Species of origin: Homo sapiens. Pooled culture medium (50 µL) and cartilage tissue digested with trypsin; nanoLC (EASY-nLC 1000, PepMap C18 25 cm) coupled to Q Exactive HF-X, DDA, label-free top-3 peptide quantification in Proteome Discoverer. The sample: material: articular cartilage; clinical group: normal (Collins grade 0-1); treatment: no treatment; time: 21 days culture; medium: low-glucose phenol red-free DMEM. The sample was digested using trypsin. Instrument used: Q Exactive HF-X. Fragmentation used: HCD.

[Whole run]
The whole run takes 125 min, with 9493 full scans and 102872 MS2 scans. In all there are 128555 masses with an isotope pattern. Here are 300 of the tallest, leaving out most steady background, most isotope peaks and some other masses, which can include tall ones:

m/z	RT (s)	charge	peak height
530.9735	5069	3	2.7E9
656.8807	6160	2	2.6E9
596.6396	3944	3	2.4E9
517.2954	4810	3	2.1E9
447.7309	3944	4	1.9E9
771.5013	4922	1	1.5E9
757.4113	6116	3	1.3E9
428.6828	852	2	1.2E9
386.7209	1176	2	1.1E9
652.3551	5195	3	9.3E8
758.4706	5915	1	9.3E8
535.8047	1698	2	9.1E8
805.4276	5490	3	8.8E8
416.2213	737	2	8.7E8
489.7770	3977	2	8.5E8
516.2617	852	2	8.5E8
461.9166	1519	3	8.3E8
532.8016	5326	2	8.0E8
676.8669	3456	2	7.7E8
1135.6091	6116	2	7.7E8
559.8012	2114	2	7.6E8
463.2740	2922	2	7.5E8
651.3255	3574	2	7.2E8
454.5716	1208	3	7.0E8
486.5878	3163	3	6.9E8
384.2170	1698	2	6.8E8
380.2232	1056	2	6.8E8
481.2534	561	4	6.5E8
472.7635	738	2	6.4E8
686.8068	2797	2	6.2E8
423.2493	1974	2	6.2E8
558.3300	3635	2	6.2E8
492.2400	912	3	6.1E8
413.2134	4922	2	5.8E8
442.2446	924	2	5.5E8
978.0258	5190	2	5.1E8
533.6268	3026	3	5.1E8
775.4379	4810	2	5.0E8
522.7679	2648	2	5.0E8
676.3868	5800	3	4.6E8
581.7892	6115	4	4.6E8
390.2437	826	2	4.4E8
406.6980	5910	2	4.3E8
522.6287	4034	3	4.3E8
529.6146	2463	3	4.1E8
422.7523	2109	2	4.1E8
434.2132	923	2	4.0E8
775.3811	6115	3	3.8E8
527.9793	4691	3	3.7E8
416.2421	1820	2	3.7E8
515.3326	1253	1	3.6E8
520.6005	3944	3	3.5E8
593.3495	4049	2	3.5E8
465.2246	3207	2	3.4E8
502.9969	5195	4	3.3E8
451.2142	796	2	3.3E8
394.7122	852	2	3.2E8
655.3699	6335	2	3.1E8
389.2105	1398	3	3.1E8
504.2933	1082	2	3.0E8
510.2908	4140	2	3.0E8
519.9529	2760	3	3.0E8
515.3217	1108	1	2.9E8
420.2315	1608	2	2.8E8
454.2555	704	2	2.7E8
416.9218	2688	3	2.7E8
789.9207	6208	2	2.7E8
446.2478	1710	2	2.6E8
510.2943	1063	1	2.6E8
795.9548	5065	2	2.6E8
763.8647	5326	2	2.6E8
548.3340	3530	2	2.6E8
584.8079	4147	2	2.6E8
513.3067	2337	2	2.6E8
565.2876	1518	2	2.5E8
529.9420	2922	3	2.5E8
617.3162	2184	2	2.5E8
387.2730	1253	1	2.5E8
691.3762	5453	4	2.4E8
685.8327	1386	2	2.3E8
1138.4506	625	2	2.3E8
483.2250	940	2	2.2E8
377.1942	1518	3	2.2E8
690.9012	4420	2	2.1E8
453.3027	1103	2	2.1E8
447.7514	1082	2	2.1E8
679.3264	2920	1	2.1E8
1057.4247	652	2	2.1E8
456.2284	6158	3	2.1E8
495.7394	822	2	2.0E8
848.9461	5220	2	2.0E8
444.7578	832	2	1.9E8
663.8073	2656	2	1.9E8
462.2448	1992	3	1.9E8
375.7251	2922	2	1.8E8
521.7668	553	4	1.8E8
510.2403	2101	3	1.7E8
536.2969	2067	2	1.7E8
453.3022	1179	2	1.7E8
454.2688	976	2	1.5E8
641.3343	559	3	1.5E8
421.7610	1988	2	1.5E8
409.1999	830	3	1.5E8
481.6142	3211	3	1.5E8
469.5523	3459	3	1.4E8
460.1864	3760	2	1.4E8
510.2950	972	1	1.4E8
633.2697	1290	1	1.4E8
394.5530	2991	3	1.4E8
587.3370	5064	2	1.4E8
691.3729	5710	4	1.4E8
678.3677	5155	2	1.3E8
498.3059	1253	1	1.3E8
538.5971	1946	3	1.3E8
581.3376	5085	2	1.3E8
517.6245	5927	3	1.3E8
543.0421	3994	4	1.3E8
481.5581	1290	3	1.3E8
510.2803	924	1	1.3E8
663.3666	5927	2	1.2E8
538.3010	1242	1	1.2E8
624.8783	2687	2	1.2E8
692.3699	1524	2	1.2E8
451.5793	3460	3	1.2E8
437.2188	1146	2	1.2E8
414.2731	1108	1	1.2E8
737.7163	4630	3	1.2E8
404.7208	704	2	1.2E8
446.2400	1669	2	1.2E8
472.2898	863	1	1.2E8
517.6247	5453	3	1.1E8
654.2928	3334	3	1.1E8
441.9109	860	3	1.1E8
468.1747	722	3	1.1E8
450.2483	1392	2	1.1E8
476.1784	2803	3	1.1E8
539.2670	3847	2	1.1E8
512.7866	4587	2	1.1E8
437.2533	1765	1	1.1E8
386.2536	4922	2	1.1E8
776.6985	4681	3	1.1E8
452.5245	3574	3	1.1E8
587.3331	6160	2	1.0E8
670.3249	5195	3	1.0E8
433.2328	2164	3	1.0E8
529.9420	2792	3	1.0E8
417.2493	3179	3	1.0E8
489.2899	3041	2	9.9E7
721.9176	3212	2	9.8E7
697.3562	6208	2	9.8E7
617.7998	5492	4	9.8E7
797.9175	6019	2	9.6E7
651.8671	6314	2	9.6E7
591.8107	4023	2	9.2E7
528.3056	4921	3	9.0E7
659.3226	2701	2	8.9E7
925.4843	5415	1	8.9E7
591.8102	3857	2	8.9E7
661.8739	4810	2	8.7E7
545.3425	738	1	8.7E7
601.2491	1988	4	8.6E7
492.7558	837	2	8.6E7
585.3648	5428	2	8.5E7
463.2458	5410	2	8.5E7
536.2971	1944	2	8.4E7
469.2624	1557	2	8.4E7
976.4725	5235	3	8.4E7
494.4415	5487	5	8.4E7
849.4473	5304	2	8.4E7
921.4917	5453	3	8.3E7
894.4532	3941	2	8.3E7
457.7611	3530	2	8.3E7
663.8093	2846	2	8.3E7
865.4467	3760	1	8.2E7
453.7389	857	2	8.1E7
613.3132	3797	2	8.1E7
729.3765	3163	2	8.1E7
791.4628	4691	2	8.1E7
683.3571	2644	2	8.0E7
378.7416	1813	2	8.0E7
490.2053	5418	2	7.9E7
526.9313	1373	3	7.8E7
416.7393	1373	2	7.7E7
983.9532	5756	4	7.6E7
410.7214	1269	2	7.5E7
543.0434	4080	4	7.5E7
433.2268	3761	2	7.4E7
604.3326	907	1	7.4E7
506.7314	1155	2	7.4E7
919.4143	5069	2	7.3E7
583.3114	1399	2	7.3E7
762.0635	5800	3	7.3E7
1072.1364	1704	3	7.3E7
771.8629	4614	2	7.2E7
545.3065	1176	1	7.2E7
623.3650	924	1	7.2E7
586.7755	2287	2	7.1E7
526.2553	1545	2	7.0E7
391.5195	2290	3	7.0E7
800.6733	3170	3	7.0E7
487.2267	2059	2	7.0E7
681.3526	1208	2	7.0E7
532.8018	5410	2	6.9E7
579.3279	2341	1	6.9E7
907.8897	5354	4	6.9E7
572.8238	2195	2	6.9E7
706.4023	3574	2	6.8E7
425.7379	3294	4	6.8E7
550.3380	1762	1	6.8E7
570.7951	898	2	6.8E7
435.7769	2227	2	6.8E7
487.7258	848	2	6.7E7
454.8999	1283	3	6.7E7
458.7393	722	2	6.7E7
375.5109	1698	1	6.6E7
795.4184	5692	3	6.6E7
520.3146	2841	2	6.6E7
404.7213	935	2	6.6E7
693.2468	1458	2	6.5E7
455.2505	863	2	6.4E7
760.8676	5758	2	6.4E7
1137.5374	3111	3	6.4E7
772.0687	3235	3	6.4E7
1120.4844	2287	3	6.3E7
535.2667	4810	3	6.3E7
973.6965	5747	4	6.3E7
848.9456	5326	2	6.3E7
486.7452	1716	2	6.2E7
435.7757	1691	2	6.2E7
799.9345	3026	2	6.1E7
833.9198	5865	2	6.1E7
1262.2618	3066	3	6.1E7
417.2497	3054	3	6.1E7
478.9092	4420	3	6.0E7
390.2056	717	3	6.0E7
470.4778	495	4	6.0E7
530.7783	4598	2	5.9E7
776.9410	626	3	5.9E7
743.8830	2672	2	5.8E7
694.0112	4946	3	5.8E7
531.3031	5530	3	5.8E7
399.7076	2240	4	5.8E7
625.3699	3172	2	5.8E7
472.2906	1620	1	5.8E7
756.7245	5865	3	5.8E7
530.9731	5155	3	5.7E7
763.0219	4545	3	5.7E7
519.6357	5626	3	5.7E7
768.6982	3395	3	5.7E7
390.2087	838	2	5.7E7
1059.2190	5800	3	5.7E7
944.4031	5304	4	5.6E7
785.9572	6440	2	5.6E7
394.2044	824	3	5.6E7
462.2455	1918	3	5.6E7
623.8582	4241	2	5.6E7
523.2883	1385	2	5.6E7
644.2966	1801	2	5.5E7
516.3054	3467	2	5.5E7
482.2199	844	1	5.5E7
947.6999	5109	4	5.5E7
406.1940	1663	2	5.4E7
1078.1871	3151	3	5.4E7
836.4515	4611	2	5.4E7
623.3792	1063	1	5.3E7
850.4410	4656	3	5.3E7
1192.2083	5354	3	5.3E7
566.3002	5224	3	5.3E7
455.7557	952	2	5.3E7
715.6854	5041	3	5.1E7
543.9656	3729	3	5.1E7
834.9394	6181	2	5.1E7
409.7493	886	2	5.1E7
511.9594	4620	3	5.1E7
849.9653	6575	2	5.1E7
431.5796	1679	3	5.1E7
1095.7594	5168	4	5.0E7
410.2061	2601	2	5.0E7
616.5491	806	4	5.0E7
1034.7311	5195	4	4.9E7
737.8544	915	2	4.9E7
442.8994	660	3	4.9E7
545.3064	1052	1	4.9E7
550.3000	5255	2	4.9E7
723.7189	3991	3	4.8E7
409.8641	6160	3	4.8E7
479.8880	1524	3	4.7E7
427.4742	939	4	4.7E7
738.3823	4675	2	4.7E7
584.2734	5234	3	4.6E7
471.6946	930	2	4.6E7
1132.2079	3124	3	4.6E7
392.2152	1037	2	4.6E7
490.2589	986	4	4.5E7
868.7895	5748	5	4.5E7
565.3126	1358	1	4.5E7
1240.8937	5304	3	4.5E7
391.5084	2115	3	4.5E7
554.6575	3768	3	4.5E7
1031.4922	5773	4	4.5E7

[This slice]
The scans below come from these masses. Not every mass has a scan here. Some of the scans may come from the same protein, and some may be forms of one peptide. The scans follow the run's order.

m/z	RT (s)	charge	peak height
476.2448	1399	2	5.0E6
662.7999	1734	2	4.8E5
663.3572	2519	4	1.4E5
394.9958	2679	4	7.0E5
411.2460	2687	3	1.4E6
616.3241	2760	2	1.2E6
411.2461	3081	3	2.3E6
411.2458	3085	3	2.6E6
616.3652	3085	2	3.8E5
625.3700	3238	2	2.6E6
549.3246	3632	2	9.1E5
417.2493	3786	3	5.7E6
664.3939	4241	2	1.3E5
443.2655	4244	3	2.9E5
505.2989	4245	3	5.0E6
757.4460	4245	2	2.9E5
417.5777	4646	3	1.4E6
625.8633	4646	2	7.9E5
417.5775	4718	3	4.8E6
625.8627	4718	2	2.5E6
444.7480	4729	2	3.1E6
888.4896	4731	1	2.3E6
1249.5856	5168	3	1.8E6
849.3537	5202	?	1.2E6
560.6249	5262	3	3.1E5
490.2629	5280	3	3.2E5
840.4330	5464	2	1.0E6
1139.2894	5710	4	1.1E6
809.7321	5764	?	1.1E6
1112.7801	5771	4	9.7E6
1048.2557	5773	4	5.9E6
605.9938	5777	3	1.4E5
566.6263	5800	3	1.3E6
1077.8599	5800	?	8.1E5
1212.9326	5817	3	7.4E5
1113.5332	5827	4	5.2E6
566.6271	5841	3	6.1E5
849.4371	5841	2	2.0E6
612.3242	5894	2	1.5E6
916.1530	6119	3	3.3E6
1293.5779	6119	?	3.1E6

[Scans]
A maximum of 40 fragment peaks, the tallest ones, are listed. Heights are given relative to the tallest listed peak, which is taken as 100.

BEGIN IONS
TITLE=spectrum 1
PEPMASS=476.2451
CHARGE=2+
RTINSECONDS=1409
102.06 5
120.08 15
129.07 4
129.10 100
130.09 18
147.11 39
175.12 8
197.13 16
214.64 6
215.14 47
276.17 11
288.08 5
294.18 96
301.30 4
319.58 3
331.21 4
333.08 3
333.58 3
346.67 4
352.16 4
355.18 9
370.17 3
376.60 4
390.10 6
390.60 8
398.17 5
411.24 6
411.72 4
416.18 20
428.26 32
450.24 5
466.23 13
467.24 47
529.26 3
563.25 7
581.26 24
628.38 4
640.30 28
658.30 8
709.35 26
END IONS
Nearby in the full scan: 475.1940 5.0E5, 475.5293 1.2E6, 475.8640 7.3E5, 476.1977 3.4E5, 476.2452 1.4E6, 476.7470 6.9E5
Peak assignments:
y1 +K 147.11
y2 +F 294.18
y4 +GD 466.23
y5 +D 581.26
y6 +K 709.35
y6^2 355.18
y7^2 +I 411.72
b6 658.30
y1-H2O 129.10
y1-NH3 130.09
y2-H2O 276.17
y5-H2O 563.25
y6-NH3^2 346.67
b6-H2O 640.30
a1 102.06
a2 215.14
precursor-H2O^2 467.24
int. DGD 288.08
int. KDGD 416.18
imm F 120.08
Interpretation: EIKDGDFK (prob. 99%)
Protein: Decorin (DCN, P07585)

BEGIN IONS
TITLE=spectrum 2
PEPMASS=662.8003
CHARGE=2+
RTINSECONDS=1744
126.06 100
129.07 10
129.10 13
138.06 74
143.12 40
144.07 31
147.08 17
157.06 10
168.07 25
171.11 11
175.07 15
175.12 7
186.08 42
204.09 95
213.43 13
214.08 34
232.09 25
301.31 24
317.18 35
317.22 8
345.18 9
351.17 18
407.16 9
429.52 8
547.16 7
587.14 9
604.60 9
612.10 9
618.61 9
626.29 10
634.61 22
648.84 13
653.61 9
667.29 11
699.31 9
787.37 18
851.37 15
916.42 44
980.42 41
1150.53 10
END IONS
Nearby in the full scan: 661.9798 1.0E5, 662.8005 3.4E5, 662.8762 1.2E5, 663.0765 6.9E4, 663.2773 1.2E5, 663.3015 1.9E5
Peak assignments:
y3 +GM[Oxidation]K 351.17
y5 +FQ 626.29
y8 +N[Ammonia-loss]GA 851.37
y9 +E 980.42
y11 +GI 1150.53
b2 +SS 175.07
b3 +G 232.09
b4 +I 345.18
y1-H2O 129.10
y8-CH4SO 787.37
y9-CH4SO 916.42
b2-H2O 157.06
b3-H2O 214.08
a2 147.08
a4 317.18
Interpretation: SSGIEN[Ammonia-loss]GAFQGM[Oxidation]K (prob. 70%) / something else (prob. 30%)
Protein: Decorin (DCN, P07585), if the peptide is right

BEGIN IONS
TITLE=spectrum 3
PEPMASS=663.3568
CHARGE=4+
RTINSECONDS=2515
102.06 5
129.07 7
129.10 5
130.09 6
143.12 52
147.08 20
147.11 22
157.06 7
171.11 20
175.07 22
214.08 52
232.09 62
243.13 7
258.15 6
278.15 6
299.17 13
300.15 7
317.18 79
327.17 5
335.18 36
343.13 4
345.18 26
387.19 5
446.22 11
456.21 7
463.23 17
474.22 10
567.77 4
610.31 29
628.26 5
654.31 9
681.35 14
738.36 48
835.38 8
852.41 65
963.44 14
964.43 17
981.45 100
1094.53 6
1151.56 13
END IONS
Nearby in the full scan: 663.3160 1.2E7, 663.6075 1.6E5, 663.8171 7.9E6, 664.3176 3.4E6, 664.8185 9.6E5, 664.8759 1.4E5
Peak assignments:
y1 +K 147.11
y2 +M 278.15
y3 +G 335.18
y4 +Q 463.23
y5 +F 610.31
y6 +A 681.35
y7 +G 738.36
y8 +N 852.41
y9 +E 981.45
y10 +I 1094.53
y11 +G 1151.56
y1-H2O 129.10
y1-NH3 130.09
y8-NH3 835.38
y9-H2O 963.44
y9-NH3 964.43
y13-H2O^2 654.31
int. GA 129.07
int. LG-CO 143.12
int. SS-CO 147.08
int. SS-H2O 157.06
int. LG 171.11
int. SS 175.07
int. SSG-H2O 214.08
int. SSG 232.09
int. IE 243.13
int. SGI 258.15
int. SSGI 345.18
int. SGIE 387.19
imm E 102.06
Interpretation: M[Oxidation]IVIELGTNPLKSSGIENGAFQGMK (prob. 45%) / MIVIELGTNP[Oxidation]LKSSGIENGAFQGMK (prob. 45%)
Protein: Decorin (DCN, P07585)

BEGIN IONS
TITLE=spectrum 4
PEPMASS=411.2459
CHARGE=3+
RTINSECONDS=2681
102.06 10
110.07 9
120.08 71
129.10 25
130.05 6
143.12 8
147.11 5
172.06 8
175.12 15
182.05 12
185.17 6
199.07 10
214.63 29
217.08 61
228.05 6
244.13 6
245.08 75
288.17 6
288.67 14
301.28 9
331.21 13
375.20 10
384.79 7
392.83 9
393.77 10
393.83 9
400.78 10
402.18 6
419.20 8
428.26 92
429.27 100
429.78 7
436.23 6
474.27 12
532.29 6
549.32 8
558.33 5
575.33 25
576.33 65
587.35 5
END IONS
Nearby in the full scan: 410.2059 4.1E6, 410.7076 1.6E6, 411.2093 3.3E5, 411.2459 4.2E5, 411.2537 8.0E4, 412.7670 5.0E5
Peak assignments: none
Interpretation: unknown

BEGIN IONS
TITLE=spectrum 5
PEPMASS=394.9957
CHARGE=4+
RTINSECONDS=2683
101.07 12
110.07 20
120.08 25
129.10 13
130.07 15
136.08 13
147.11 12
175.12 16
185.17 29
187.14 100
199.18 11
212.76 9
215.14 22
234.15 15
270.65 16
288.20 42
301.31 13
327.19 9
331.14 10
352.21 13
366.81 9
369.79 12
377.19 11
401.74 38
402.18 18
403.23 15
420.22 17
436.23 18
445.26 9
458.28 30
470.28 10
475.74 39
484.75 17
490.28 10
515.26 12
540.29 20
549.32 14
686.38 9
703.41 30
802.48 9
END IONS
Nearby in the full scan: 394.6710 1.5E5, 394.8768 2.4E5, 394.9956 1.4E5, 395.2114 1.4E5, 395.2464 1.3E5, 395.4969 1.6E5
Peak assignments:
y1 +K 147.11
y2 +S 234.15
y6 703.41
y6^2 352.21
y7 +V 802.48
y7^2 401.74
y8^2 +L 458.28
b4 436.23
b5 +L 549.32
y1-H2O 129.10
y6-NH3 686.38
int. NNKI 470.28
imm H 110.07
Interpretation: NLHALILVNNKISK (prob. 99%)
Protein: Decorin (DCN, P07585)

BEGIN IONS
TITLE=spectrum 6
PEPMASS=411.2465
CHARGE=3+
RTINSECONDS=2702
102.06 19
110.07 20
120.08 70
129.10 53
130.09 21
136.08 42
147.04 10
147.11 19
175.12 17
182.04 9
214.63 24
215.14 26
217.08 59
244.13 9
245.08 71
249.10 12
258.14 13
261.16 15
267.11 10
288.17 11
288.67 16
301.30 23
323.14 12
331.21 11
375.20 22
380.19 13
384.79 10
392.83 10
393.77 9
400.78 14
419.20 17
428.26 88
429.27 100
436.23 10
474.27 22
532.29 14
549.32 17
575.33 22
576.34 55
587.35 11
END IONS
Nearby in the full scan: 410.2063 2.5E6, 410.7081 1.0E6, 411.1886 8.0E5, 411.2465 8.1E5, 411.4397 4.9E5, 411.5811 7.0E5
Peak assignments: none
Interpretation: not identified

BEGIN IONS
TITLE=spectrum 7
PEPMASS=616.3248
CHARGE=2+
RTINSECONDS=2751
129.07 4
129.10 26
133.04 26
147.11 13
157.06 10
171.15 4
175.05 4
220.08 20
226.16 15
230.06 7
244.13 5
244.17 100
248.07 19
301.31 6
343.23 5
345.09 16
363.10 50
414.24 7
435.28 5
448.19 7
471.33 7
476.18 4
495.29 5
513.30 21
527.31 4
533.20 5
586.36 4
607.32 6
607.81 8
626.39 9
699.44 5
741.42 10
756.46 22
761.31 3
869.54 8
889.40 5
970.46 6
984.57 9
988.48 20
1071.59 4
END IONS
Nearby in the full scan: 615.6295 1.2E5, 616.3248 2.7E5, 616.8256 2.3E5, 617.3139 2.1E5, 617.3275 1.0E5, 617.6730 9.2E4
Peak assignments:
y1 +K 147.11
y2 +P 244.17
y3 +V 343.23
y4 +K 471.33
y5 +D 586.36
y6 +L 699.44
y7 +G 756.46
y8 +L 869.54
y8^2 435.28
y9 +D 984.57
y10 +S 1071.59
b2 +C[Carbamidomethyl]S 248.07
b3 +D 363.10
b4 +L 476.18
b5 +G 533.20
b7 +LD 761.31
b8 +K 889.40
b9 +V 988.48
y1-H2O 129.10
y2-H2O 226.16
b2-H2O 230.06
b3-H2O 345.09
b9-H2O 970.46
a1 133.04
a2 220.08
a4 448.19
precursor-H2O^2 607.32
precursor-NH3^2 607.81
int. DK 244.13
int. GLDK 414.24
Interpretation: C[Carbamidomethyl]SDLGLDKVPK (prob. 99%)
Protein: Decorin (DCN, P07585)

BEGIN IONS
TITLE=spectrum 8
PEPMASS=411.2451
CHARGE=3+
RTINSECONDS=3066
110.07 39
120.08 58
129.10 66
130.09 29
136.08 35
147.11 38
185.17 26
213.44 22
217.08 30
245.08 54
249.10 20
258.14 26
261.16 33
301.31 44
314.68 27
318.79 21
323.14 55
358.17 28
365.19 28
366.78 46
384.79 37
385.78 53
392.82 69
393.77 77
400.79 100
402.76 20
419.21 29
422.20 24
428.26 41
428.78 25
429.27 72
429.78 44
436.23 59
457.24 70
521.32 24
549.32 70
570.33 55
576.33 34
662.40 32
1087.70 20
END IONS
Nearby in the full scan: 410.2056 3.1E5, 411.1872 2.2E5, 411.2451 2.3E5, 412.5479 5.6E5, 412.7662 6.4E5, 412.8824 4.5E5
Relative to scan 5, this peptide measures about 345.24 Da lighter. The peaks in common include scan 5's b4, b5 and y1. Shifted by that mass: scan 5's y6 to 358.17 (y3 here), y7 to 457.24 (y4 here).
Peak assignments:
y1 +K 147.11
y3 +N[Ammonia-loss]N 358.17
y4 +V 457.24
y5 +L 570.33
b3 +NLH 365.19
b4 +A 436.23
b5 +L 549.32
b6 +I 662.40
y1-H2O 129.10
y1-NH3 130.09
b4-NH3 419.21
b8-NH3^2 429.27
a5 521.32
imm H 110.07
Interpretation: NLHALILVN[Ammonia-loss]NK (prob. 55%) / NLHALILVNN[Ammonia-loss]K (prob. 15%) / something else (prob. 30%)
Protein: Decorin (DCN, P07585), if the peptide is right

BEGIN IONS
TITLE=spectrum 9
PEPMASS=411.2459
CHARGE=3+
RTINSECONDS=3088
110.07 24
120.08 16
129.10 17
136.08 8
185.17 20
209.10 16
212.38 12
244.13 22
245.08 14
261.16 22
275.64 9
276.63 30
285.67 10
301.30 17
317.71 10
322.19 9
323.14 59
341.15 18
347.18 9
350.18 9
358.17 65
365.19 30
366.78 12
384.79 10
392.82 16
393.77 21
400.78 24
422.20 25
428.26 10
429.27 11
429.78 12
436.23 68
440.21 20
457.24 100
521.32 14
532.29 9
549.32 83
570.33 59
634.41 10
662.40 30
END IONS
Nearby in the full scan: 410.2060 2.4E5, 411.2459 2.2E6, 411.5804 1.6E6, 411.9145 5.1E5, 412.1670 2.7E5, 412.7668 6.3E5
Peak assignments:
y2 +N[Ammonia-loss]K 244.13
y3 +N 358.17
y4 +V 457.24
y5 +L 570.33
y5^2 285.67
b3 +NLH 365.19
b4 +A 436.23
b5 +L 549.32
b6 +I 662.40
y1-H2O 129.10
y3-NH3 341.15
y4-NH3 440.21
b3-H2O 347.18
b5-NH3 532.29
b8-NH3^2 429.27
a5 521.32
a6 634.41
int. HA 209.10
int. LHA 322.19
imm H 110.07
Interpretation: NLHALILVNN[Ammonia-loss]K (prob. 50%) / NLHALILVN[Ammonia-loss]NK (prob. 25%) / something else (prob. 25%)
Protein: Decorin (DCN, P07585), if the peptide is right

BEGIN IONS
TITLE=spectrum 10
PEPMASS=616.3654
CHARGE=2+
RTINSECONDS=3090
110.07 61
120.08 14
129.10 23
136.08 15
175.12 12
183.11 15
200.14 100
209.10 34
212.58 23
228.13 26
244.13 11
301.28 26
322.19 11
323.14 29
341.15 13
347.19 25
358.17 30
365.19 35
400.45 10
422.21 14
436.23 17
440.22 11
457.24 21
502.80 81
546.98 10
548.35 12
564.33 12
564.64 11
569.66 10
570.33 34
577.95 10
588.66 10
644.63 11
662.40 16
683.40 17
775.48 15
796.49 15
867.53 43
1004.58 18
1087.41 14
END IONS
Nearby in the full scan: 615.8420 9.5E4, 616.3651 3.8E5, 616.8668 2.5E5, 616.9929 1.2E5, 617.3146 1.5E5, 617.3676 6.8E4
Peak assignments:
y2 +N[Ammonia-loss]K 244.13
y3 +N 358.17
y4 +V 457.24
y5 +L 570.33
y6 +I 683.40
y7 +L 796.49
y8 +A 867.53
y9 +H 1004.58
y9^2 502.80
b2 +NL 228.13
b3 +H 365.19
b4 +A 436.23
b6 +LI 662.40
b7 +L 775.48
y1-H2O 129.10
y3-NH3 341.15
y4-NH3 440.22
b3-H2O 347.19
a2 200.14
int. HA 209.10
int. LHA 322.19
imm H 110.07
Interpretation: NLHALILVNN[Ammonia-loss]K (prob. 45%) / NLHALILVN[Ammonia-loss]NK (prob. 25%) / something else (prob. 30%)
Protein: Decorin (DCN, P07585), if the peptide is right

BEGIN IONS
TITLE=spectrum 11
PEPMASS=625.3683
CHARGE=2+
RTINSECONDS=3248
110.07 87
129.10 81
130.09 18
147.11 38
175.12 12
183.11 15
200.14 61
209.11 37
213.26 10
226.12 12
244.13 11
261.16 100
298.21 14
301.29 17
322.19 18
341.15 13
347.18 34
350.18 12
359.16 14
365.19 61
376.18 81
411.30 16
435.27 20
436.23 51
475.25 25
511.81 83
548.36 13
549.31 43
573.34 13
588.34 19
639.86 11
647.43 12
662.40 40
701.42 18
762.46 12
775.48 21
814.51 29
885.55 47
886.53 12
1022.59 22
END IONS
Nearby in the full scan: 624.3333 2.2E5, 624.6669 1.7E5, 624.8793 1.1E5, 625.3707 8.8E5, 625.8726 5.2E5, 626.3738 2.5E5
Against scan 5, the neutral mass is about 327.23 Da lighter. Recurring here: scan 5's b4, b5 and y1. Shifted by that mass: that scan's y6 to 376.18 (y3 here), y7 to 475.25 (y4 here).
Peak assignments:
y1 +K 147.11
y2 +N 261.16
y3 +N[Deamidated] 376.18
y4 +V 475.25
y5 +L 588.34
y6 +I 701.42
y7 +L 814.51
y8 +A 885.55
y9 +H 1022.59
y9^2 511.81
b3 +NLH 365.19
b4 +A 436.23
b5 +L 549.31
b6 +I 662.40
b7 +L 775.48
y1-H2O 129.10
y1-NH3 130.09
y2-NH3 244.13
y3-NH3 359.16
b3-H2O 347.18
a2 200.14
int. HA 209.11
int. ALI 298.21
int. LHA 322.19
int. ALIL 411.30
int. LHAL 435.27
imm H 110.07
Interpretation: NLHALILVN[Deamidated]NK (prob. 90%) / NLHALILVNN[Deamidated]K (prob. 10%)
Protein: Decorin (DCN, P07585)

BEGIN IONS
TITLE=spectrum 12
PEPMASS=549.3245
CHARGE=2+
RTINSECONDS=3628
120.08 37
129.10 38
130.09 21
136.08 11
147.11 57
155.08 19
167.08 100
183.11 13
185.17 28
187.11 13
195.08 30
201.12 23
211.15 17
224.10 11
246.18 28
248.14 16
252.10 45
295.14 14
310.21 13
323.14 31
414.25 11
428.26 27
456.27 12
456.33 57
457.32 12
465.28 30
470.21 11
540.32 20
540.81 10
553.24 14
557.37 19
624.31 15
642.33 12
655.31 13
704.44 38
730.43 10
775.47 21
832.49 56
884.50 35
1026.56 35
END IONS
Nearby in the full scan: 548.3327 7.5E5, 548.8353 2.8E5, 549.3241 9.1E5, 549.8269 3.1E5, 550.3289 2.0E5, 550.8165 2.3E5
Peak assignments: none
Interpretation: unidentified

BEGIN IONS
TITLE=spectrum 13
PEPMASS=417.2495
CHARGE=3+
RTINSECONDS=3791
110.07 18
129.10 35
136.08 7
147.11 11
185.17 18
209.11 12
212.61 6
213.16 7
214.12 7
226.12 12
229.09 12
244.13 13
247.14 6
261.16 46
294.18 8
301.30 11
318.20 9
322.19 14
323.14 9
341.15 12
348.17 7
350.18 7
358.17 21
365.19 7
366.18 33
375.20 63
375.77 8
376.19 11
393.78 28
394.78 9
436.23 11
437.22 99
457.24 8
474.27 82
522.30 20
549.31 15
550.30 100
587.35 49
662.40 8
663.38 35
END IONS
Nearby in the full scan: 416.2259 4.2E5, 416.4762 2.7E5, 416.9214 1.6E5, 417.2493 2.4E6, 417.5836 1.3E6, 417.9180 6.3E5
Peak assignments:
y1 +K 147.11
y2 +N 261.16
y3 +N 375.20
y4 +V 474.27
y5 +L 587.35
y5^2 294.18
b3 +N[Deamidated]LH 366.18
b4 +A 437.22
b5 +L 550.30
b6 +I 663.38
y1-H2O 129.10
y2-NH3 244.13
y3-NH3 358.17
y4-NH3 457.24
b3-H2O 348.17
a5 522.30
int. LV-CO 185.17
int. HA 209.11
int. LV 213.16
int. VN 214.12
int. NN 229.09
int. LHA 322.19
imm H 110.07
Interpretation: N[Deamidated]LHALILVNNK (prob. 98%)
Protein: Decorin (DCN, P07585)

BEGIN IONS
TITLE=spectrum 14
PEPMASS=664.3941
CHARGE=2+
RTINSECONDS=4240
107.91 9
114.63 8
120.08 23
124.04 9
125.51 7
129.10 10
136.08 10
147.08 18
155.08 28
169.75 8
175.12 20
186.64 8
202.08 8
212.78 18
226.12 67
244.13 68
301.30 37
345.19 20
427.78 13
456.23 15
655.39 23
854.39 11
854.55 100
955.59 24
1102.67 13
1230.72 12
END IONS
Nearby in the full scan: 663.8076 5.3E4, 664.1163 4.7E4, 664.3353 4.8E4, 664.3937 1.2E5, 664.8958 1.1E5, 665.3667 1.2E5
Peak assignments:
y1 +R 175.12
y7 854.55
y7^2 427.78
y8 +T 955.59
y9 +F 1102.67
y11 +GA 1230.72
b2 +PG 155.08
b3 +A 226.12
b5-H2O 456.23
precursor-H2O^2 655.39
imm F 120.08
Interpretation: PGAFTPLVKLER (prob. 99%)
Protein: Decorin (DCN, P07585)

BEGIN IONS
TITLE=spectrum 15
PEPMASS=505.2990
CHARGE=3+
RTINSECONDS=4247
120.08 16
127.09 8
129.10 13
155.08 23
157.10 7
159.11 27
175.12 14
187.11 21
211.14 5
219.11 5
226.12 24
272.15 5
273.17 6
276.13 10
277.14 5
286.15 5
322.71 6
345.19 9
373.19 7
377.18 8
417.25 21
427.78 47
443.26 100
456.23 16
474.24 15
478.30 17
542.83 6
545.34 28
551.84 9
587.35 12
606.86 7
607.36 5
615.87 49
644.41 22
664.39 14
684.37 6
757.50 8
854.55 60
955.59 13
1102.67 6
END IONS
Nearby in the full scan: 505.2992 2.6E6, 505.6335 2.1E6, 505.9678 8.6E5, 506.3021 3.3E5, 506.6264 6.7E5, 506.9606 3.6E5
Relative to scan 14, the neutral mass is about 186.10 Da heavier. Shared peaks include that scan's y1, y7, y7^2, y8 and y9.
Peak assignments:
y1 +R 175.12
y3 +LE 417.25
y4 +K 545.34
y4^2 273.17
y5 +V 644.41
y5^2 322.71
y6 +L 757.50
y7 +P 854.55
y7^2 427.78
y8 +T 955.59
y8^2 478.30
y9 +F 1102.67
y9^2 551.84
y10^2 +A 587.35
y11^2 +G 615.87
y12^2 +P 664.39
y12^3 443.26
b2 +VS 187.11
y9-H2O^2 542.83
y11-H2O^2 606.86
y11-NH3^2 607.36
a2 159.11
int. PG-CO 127.09
int. PG 155.08
int. PL 211.14
int. AF 219.11
int. PGA 226.12
int. GAF 276.13
int. PGAF 373.19
int. GAFT 377.18
int. PGAFT 474.24
imm F 120.08
Interpretation: VSPGAFTPLVKLER (prob. 99%)
Protein: Decorin (DCN, P07585)

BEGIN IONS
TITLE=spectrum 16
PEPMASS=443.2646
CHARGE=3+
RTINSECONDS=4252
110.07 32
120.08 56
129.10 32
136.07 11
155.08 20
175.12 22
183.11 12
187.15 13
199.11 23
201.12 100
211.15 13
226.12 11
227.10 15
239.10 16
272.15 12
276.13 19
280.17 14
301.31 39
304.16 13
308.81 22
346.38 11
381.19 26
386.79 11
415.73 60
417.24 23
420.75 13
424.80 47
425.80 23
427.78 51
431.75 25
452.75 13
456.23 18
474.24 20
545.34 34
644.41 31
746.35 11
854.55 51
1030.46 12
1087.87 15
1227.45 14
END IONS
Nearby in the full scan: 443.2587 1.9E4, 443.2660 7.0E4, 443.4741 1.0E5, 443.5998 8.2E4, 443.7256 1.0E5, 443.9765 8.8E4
The same neutral mass as scan 14, at another charge and at about the same time. The peaks in common include scan 14's b2, b3, y1, y7 and y7^2.
Peak assignments:
y1 +R 175.12
y2 +E 304.16
y3 +L 417.24
y4 +K 545.34
y5 +V 644.41
y7 +PL 854.55
y7^2 427.78
b2 +PG 155.08
b3 +A 226.12
b5 +FT 474.24
b5-H2O 456.23
int. GAF 276.13
imm F 120.08
Interpretation: PGAFTPLVKLER (prob. 99%)
Protein: Decorin (DCN, P07585)

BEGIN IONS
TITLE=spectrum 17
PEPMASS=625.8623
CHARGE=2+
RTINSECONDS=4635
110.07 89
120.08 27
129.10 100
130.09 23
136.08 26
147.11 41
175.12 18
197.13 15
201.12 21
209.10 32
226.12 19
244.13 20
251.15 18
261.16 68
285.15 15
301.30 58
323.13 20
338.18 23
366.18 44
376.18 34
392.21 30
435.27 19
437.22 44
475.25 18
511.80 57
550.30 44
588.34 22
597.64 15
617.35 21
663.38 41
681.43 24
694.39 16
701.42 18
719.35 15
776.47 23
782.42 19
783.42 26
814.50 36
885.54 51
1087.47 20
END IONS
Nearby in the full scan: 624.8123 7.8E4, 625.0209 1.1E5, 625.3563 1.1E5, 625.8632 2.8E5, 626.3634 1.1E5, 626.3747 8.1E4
Compared with scan 13, the neutral mass is about 0.98 Da heavier. Recurring here: scan 13's b3, b4, b5, b6, y1 and y2. Moved by the same mass: that scan's y3 to 376.18, y4 to 475.25, y5 to 588.34.
Peak assignments:
y1 +K 147.11
y2 +N 261.16
y3 +N[Deamidated] 376.18
y4 +V 475.25
y5 +L 588.34
y6 +I 701.42
y7 +L 814.50
y8 +A 885.54
y9^2 +H 511.80
b3 +N[Deamidated]LH 366.18
b4 +A 437.22
b5 +L 550.30
b6 +I 663.38
b7 +L 776.47
y1-H2O 129.10
y1-NH3 130.09
y2-NH3 244.13
a2 201.12
a3 338.18
int. HA 209.10
int. LH 251.15
int. LHAL 435.27
imm H 110.07
Interpretation: N[Deamidated]LHALILVN[Deamidated]NK (prob. 95%)
Protein: Decorin (DCN, P07585)

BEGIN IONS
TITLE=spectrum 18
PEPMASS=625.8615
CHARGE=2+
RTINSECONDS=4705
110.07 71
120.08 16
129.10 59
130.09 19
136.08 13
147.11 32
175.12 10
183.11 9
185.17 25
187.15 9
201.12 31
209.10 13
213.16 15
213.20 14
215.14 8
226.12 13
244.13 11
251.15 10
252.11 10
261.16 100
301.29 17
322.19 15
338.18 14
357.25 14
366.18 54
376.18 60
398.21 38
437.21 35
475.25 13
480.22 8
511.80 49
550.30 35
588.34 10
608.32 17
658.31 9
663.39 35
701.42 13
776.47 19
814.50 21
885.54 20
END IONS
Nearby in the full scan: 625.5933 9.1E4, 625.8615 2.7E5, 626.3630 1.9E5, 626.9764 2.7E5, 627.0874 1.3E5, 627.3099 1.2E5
The same precursor as scan 17. Shared peaks include scan 17's y1, y2, y3, y4, y5, y6, y8 and y9^2.
Peak assignments:
y1 +K 147.11
y2 +N 261.16
y3 +N[Deamidated] 376.18
y4 +V 475.25
y5 +L 588.34
y6 +I 701.42
y8 +AL 885.54
y9^2 +H 511.80
b3 +N[Deamidated]LH 366.18
b4 +A 437.21
b5 +L 550.30
b6 +I 663.39
b7 +L 776.47
y1-H2O 129.10
y1-NH3 130.09
y2-NH3 244.13
a2 201.12
a3 338.18
int. LV-CO 185.17
int. HA 209.10
int. LV 213.16
int. LH 251.15
int. LHA 322.19
imm H 110.07
Interpretation: N[Deamidated]LHALILVN[Deamidated]NK (prob. 95%)
Protein: Decorin (DCN, P07585)

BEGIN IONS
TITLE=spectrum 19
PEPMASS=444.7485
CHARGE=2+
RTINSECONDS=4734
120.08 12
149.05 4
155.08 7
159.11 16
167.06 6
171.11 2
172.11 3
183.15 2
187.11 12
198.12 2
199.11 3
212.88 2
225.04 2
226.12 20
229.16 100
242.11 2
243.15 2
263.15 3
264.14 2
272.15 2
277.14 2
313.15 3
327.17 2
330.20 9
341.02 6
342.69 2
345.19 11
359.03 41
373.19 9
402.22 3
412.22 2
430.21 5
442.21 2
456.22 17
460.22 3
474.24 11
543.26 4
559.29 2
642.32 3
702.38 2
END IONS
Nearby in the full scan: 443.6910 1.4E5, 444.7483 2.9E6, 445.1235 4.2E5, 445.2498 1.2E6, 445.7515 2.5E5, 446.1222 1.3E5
Relative to scan 15, this peptide measures about 625.39 Da lighter. The peaks in common include scan 15's b2. Moved by the same mass: that scan's y7 to 229.16 (y2 here), y8 to 330.20 (y3 here).
Peak assignments:
y2 +PL 229.16
y3 +T 330.20
y7 702.38
b2 +VS 187.11
b5 +PGA 412.22
b6 +F 559.29
b7-H2O 642.32
a2 159.11
int. PG 155.08
int. TP-CO 171.11
int. TP 199.11
int. PGA 226.12
int. SPG 242.11
int. SPGA 313.15
int. PGAF 373.19
int. PGAFT 474.24
imm F 120.08
Interpretation: VSPGAFTPL (prob. 95%)
Protein: Decorin (DCN, P07585)

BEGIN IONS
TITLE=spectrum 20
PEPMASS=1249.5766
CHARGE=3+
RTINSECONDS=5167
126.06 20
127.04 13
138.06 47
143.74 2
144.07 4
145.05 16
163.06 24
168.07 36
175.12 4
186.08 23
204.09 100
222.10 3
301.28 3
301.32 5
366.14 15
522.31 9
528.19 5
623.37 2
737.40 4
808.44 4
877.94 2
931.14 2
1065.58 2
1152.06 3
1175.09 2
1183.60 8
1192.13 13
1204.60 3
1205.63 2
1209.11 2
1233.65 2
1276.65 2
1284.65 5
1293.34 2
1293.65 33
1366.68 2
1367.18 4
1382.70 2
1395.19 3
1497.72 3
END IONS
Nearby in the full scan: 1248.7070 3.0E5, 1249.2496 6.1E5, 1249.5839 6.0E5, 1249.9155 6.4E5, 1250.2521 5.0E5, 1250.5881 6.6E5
Peak assignments:
y1 +R 175.12
y4 +PHL 522.31
y5 +T 623.37
y6 +N 737.40
y7 +A 808.44
y10 +GSL 1065.58
b12 1204.60
y12-H2O 1276.65
oxonium HexNAc fragment 138.06
oxonium HexNAc fragment 144.07
oxonium HexNAc-2H2O 168.07
oxonium HexNAc-H2O 186.08
oxonium HexNAc 204.09
oxonium HexHexNAc 366.14
oxonium Hex2HexNAc 528.19
Y0^2 1192.13
Y1^2 1293.65
Y1+Fuc^2 1366.68
Y2^2 1395.19
Y1+Fuc^2 M+1 1367.18
Interpretation: LGLSFNSISAVDN[Glycan:HexNAc2Hex5Fuc1]GSLANTPHLR picked at isotope +1 (prob. 90%)
Protein: Decorin (DCN, P07585)

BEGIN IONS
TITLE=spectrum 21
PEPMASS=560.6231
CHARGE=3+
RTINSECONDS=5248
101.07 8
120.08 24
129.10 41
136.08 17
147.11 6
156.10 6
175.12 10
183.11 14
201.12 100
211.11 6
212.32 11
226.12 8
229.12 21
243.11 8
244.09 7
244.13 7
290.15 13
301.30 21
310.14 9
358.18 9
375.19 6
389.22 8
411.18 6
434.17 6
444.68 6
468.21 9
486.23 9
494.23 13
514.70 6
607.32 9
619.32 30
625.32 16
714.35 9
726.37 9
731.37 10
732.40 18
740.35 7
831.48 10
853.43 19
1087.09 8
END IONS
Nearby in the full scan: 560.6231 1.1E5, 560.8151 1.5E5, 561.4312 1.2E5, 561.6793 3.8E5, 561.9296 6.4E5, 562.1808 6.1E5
Peak assignments: none
Interpretation: not identified

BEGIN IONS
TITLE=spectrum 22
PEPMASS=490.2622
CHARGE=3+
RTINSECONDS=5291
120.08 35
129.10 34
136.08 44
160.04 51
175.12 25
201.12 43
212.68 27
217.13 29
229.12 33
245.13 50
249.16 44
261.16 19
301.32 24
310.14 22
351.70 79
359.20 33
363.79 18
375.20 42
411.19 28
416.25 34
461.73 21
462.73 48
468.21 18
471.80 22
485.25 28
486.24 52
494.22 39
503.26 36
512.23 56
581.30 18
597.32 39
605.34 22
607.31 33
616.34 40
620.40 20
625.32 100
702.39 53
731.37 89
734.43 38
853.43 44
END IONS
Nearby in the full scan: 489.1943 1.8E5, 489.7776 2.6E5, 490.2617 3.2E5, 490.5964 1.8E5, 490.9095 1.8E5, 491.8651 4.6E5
Peak assignments:
y2 +NK 261.16
y3 +N 375.20
y4 +Q 503.26
y5 +L 616.34
y6 +D 731.37
b3 +PPD 310.14
b4 +T 411.19
b5 +T 512.23
b6 +L 625.32
b8 +LD 853.43
y1-H2O 129.10
y4-NH3 486.24
b5-H2O 494.22
b6-H2O 607.31
a6 597.32
Interpretation: PPDTTLLDLQNNK (prob. 99%)
Protein: Decorin (DCN, P07585)

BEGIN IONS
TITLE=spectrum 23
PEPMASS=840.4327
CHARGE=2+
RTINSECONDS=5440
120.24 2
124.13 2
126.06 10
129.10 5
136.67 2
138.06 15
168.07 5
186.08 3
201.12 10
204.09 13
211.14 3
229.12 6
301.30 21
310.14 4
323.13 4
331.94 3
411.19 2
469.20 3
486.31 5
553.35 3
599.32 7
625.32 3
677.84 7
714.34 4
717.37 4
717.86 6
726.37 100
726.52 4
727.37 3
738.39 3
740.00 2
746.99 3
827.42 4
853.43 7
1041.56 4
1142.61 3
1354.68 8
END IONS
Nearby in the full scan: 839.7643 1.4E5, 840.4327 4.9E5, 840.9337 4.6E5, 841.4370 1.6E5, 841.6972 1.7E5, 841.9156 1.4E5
Peak assignments:
y5 599.32
y6 +D 714.34
y7 +L 827.42
y9 +TL 1041.56
y10 +T 1142.61
y12 +PD 1354.68
y12^2 677.84
y13^2 +P 726.37
b2 +DL 229.12
b8 853.43
y1-H2O 129.10
y4-NH3 469.20
y13-H2O^2 717.37
y13-NH3^2 717.86
a2 201.12
int. LP 211.14
int. PPD 310.14
int. PPDT 411.19
int. PPDTTL 625.32
Interpretation: DLPPDTTLLDLQN[Ammonia-loss]NK (prob. 30%) / DLPPDTTLLDLQNN[Ammonia-loss]K (prob. 30%) / DLPPDTTLLDLQ[Ammonia-loss]NNK (prob. 15%) / something else (prob. 25%)
Protein: Decorin (DCN, P07585), if the peptide is right

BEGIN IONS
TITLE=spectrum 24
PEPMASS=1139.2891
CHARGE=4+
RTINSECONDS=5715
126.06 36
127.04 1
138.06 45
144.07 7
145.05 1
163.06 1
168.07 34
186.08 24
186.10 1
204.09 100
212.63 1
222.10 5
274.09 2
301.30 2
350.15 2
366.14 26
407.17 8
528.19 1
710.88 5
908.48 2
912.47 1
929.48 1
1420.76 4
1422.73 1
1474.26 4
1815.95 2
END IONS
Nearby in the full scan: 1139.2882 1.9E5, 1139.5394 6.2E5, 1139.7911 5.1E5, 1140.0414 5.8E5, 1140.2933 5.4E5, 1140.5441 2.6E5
Peak assignments: none
Interpretation: no confident match

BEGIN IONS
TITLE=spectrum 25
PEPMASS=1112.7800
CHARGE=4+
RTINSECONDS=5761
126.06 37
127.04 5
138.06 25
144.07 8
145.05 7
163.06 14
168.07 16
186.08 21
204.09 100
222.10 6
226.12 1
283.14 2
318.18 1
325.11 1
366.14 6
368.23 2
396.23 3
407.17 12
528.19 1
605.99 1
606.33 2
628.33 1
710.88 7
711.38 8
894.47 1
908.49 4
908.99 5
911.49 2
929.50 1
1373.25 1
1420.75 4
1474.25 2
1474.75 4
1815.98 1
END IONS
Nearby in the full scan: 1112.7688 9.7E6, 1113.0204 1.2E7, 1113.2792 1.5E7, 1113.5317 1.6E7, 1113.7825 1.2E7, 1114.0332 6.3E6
Peak assignments: none
Interpretation: unassigned

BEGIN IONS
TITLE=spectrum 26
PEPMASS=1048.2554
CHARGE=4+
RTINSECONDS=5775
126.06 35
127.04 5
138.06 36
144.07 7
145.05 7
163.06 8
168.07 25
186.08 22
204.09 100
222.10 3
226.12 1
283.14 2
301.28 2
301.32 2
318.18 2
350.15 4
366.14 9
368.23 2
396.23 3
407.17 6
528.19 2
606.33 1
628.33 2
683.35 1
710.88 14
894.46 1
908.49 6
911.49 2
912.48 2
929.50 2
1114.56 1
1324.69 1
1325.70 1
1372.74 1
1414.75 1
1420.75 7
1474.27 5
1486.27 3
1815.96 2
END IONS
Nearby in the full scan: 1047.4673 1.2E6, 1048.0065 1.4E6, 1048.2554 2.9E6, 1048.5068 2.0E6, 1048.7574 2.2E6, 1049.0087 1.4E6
Peak assignments:
y3 +GNK 318.18
y6 +HLD 683.35
y13 1420.75
y13^2 710.88
y17 1815.96
y17^2 908.49
b6 628.33
b9 +TSI 929.50
b9-H2O 911.49
b9-NH3 912.48
oxonium HexNAc fragment 138.06
oxonium HexNAc fragment 144.07
oxonium HexNAc-2H2O 168.07
oxonium HexNAc-H2O 186.08
oxonium HexNAc 204.09
oxonium HexHexNAc 366.14
oxonium Hex2HexNAc 528.19
Y0^2 1372.74
Y1^2 1474.27
int. PQ 226.12
int. PQG 283.14
int. IPQG 396.23
Interpretation: IADTNITSIPQGLPPSLTELHLDGNK, glycosylated (about 1445 Da of glycan, composition uncertain), taking the precursor as the M+1 isotope peak (prob. 90%)
Protein: Decorin (DCN, P07585)

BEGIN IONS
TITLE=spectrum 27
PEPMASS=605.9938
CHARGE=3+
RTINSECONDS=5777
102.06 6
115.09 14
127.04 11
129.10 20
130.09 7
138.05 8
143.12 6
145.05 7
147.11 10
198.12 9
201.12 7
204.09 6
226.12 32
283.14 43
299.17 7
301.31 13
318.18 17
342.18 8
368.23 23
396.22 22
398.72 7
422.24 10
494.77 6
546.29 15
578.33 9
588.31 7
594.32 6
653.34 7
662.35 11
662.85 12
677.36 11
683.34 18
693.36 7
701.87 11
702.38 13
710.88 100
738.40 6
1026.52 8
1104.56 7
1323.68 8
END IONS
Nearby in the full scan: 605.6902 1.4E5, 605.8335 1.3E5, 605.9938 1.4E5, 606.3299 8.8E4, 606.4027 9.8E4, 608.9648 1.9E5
Peak assignments:
y1 +K 147.11
y3 +GN 318.18
y5 +LD 546.29
y6 +H 683.34
y6^2 342.18
y7^2 +L 398.72
y9 +TE 1026.52
y12 +PSL 1323.68
y12^2 662.35
y13^2 +P 710.88
b2 +PQ 226.12
b3 +G 283.14
b4 +L 396.22
b7 +PPS 677.36
y1-H2O 129.10
y1-NH3 130.09
y12-H2O^2 653.34
y13-H2O^2 701.87
a2 198.12
a4 368.23
int. SL 201.12
int. QGL 299.17
imm E 102.06
y12^2 M+1 662.85
y13-H2O^2 M+1 702.38
Interpretation: PQGLPPSLTELHLDGNK (prob. 99%)
Protein: Decorin (DCN, P07585)

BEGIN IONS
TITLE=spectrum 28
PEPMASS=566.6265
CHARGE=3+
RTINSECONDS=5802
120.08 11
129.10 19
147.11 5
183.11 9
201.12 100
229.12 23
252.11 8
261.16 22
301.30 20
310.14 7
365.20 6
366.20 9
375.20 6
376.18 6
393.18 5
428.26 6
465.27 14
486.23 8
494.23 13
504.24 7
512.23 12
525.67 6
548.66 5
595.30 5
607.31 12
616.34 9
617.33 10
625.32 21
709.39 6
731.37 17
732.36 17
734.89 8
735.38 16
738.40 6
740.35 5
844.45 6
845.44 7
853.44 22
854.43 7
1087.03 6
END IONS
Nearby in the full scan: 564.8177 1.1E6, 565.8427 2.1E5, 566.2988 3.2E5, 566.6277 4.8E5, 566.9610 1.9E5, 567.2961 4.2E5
Against scan 22, this peptide measures about 229.09 Da heavier. Recurring here: scan 22's y2. Shifted by that mass: scan 22's y4 to 732.36 (y6 here), y5 to 845.44 (y7 here).
Peak assignments:
y1 +K 147.11
y2 +N 261.16
y3 +N[Deamidated] 376.18
y4 +Q 504.24
y5 +L 617.33
y6 +D 732.36
y7 +L 845.44
y13^2 735.38
b2 +DL 229.12
b7 740.35
b8 +L 853.44
y1-H2O 129.10
y4-H2O 486.23
a2 201.12
int. PPD 310.14
int. PPDTT 512.23
int. PPDTTL 625.32
Interpretation: DLPPDTTLLDLQN[Deamidated]NK (prob. 75%) / DLPPDTTLLDLQ[Deamidated]NNK (prob. 20%)
Protein: Decorin (DCN, P07585)

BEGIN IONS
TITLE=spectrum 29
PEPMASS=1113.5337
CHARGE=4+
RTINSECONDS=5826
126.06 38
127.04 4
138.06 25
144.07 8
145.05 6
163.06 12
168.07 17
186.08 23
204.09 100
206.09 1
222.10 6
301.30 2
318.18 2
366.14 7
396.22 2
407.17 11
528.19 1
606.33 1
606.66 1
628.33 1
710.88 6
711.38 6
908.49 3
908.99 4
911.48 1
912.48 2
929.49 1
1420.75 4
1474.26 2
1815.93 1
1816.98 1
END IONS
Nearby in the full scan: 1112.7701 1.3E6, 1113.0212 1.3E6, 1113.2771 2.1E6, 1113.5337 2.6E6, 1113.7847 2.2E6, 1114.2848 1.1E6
Peak assignments: none
Interpretation: no peptide assigned

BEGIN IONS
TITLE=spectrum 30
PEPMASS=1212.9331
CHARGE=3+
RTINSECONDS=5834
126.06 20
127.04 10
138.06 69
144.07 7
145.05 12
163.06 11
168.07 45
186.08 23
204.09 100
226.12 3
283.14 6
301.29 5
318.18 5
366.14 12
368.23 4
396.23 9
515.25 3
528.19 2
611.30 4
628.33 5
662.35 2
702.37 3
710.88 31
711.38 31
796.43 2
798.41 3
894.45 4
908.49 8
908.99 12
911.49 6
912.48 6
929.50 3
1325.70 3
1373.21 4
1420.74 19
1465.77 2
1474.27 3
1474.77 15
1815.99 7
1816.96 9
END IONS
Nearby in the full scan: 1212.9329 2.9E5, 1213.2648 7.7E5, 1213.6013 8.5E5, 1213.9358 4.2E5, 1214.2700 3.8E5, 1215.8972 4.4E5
Peak assignments: none
Interpretation: not identified

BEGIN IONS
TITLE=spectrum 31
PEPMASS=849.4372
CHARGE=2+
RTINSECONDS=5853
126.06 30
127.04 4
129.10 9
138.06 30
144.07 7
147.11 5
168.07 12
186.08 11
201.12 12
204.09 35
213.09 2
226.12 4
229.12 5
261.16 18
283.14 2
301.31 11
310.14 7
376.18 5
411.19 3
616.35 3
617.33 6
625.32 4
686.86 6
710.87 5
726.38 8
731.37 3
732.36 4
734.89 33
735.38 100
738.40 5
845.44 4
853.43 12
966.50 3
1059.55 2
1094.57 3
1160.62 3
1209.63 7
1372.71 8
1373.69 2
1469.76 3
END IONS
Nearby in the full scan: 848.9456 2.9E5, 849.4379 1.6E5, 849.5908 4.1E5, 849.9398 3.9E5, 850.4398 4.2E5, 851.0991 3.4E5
Relative to scan 22, this peptide measures about 229.10 Da heavier. The peaks in common include scan 22's y2. Moved by the same mass: scan 22's y4 to 732.36 (y6 here), y5 to 845.44 (y7 here).
Peak assignments:
y1 +K 147.11
y2 +N 261.16
y3 +N[Deamidated] 376.18
y5 +LQ 617.33
y6 +D 732.36
y7 +L 845.44
y9 +TL 1059.55
y10 +T 1160.62
y12 +PD 1372.71
y12^2 686.86
y13 +P 1469.76
y13^2 735.38
b2 +DL 229.12
b8 853.43
b9 +L 966.50
y1-H2O 129.10
y13-H2O^2 726.38
a2 201.12
int. PD 213.09
int. PPD 310.14
int. PPDT 411.19
int. PPDTTL 625.32
Interpretation: DLPPDTTLLDLQN[Deamidated]NK (prob. 95%)
Protein: Decorin (DCN, P07585)

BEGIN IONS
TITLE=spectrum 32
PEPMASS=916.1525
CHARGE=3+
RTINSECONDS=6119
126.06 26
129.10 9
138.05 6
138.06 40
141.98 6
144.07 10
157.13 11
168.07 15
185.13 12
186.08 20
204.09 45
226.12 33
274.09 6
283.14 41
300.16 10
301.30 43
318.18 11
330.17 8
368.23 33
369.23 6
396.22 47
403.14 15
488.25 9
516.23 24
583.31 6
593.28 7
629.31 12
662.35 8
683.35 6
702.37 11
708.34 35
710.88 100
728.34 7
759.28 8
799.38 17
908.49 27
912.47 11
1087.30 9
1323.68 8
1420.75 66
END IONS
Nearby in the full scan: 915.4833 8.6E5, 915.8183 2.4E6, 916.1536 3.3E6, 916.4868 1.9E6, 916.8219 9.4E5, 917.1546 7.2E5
Peak assignments:
y3 +GNK 318.18
y6 +HLD 683.35
y12 1323.68
y12^2 662.35
y13 +P 1420.75
y13^2 710.88
y17^2 908.49
b2 +IA 185.13
b3 +D 300.16
b5 +TN[Deamidated] 516.23
b6 +I 629.31
y1-H2O 129.10
y13-NH3^2 702.37
b8-H2O 799.38
b9-H2O 912.47
a2 157.13
int. PQ 226.12
int. PQG 283.14
int. TN[Deamidated]I 330.17
int. IPQG 396.22
int. ADTN[Deamidated] 403.14
Interpretation: IADTN[Deamidated]ITSIPQGLPPSLTELHLDGNK picked at isotope +1 (prob. 90%)
Protein: Decorin (DCN, P07585)

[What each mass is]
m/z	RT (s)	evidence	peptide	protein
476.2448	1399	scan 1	EIKDGDFK	DCN
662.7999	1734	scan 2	SSGIEN[Ammonia-loss]GAFQGM[Oxidation]K (uncertain)	DCN, if the peptide is right
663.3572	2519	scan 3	M[Oxidation]IVIELGTNPLKSSGIENGAFQGMK (site uncertain)	DCN
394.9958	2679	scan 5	NLHALILVNNKISK	DCN
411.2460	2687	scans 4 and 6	unknown	-
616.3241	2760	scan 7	C[Carbamidomethyl]SDLGLDKVPK	DCN
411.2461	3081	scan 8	NLHALILVN[Ammonia-loss]NK (uncertain)	DCN, if the peptide is right
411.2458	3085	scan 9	NLHALILVNN[Ammonia-loss]K (only a guess)	DCN, if the peptide is right
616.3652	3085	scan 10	NLHALILVNN[Ammonia-loss]K (only a guess)	DCN, if the peptide is right
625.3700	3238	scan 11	NLHALILVN[Deamidated]NK (site uncertain)	DCN
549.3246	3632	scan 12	unknown	-
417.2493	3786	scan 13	N[Deamidated]LHALILVNNK	DCN
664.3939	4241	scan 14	PGAFTPLVKLER	DCN
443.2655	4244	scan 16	PGAFTPLVKLER	DCN
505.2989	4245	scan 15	VSPGAFTPLVKLER	DCN
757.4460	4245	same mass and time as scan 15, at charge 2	VSPGAFTPLVKLER	DCN
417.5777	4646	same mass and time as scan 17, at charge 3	N[Deamidated]LHALILVN[Deamidated]NK	DCN
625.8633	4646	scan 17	N[Deamidated]LHALILVN[Deamidated]NK	DCN
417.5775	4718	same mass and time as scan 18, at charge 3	N[Deamidated]LHALILVN[Deamidated]NK	DCN
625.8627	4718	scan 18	N[Deamidated]LHALILVN[Deamidated]NK	DCN
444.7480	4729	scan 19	VSPGAFTPL	DCN
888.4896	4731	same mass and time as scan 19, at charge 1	VSPGAFTPL	DCN
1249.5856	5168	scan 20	LGLSFNSISAVDN[Glycan:HexNAc2Hex5Fuc1]GSLANTPHLR picked at isotope +1	DCN
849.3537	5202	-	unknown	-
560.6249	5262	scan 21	unknown	-
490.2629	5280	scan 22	PPDTTLLDLQNNK	DCN
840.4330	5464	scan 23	DLPPDTTLLDLQN[Ammonia-loss]NK (only a guess)	DCN, if the peptide is right
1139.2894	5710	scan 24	unknown	-
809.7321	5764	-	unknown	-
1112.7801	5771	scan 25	unknown	-
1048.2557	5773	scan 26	IADTNITSIPQGLPPSLTELHLDGNK, glycosylated (about 1445 Da of glycan, composition uncertain), taking the precursor as the M+1 isotope peak	DCN
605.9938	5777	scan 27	PQGLPPSLTELHLDGNK	DCN
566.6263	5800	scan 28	DLPPDTTLLDLQN[Deamidated]NK (site uncertain)	DCN
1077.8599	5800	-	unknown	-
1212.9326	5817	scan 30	unknown	-
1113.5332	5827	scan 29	unknown	-
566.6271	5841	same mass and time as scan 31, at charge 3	DLPPDTTLLDLQN[Deamidated]NK	DCN
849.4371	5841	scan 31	DLPPDTTLLDLQN[Deamidated]NK	DCN
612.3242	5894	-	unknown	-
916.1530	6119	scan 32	IADTN[Deamidated]ITSIPQGLPPSLTELHLDGNK picked at isotope +1	DCN
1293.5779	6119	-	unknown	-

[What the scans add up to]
- Scans 1, 3, 5, 7, 11, 13, 14, 15, 16, 17, 18, 19, 20, 22, 26, 27, 28, 31 and 32: 13 peptides of Decorin (DCN, P07585). These scans cover residues 67-92, 95-102, 106-133, 176-200, 207-232 and 250-272 of its 359 residues. Scans 2, 8, 9, 10 and 23 may belong here too.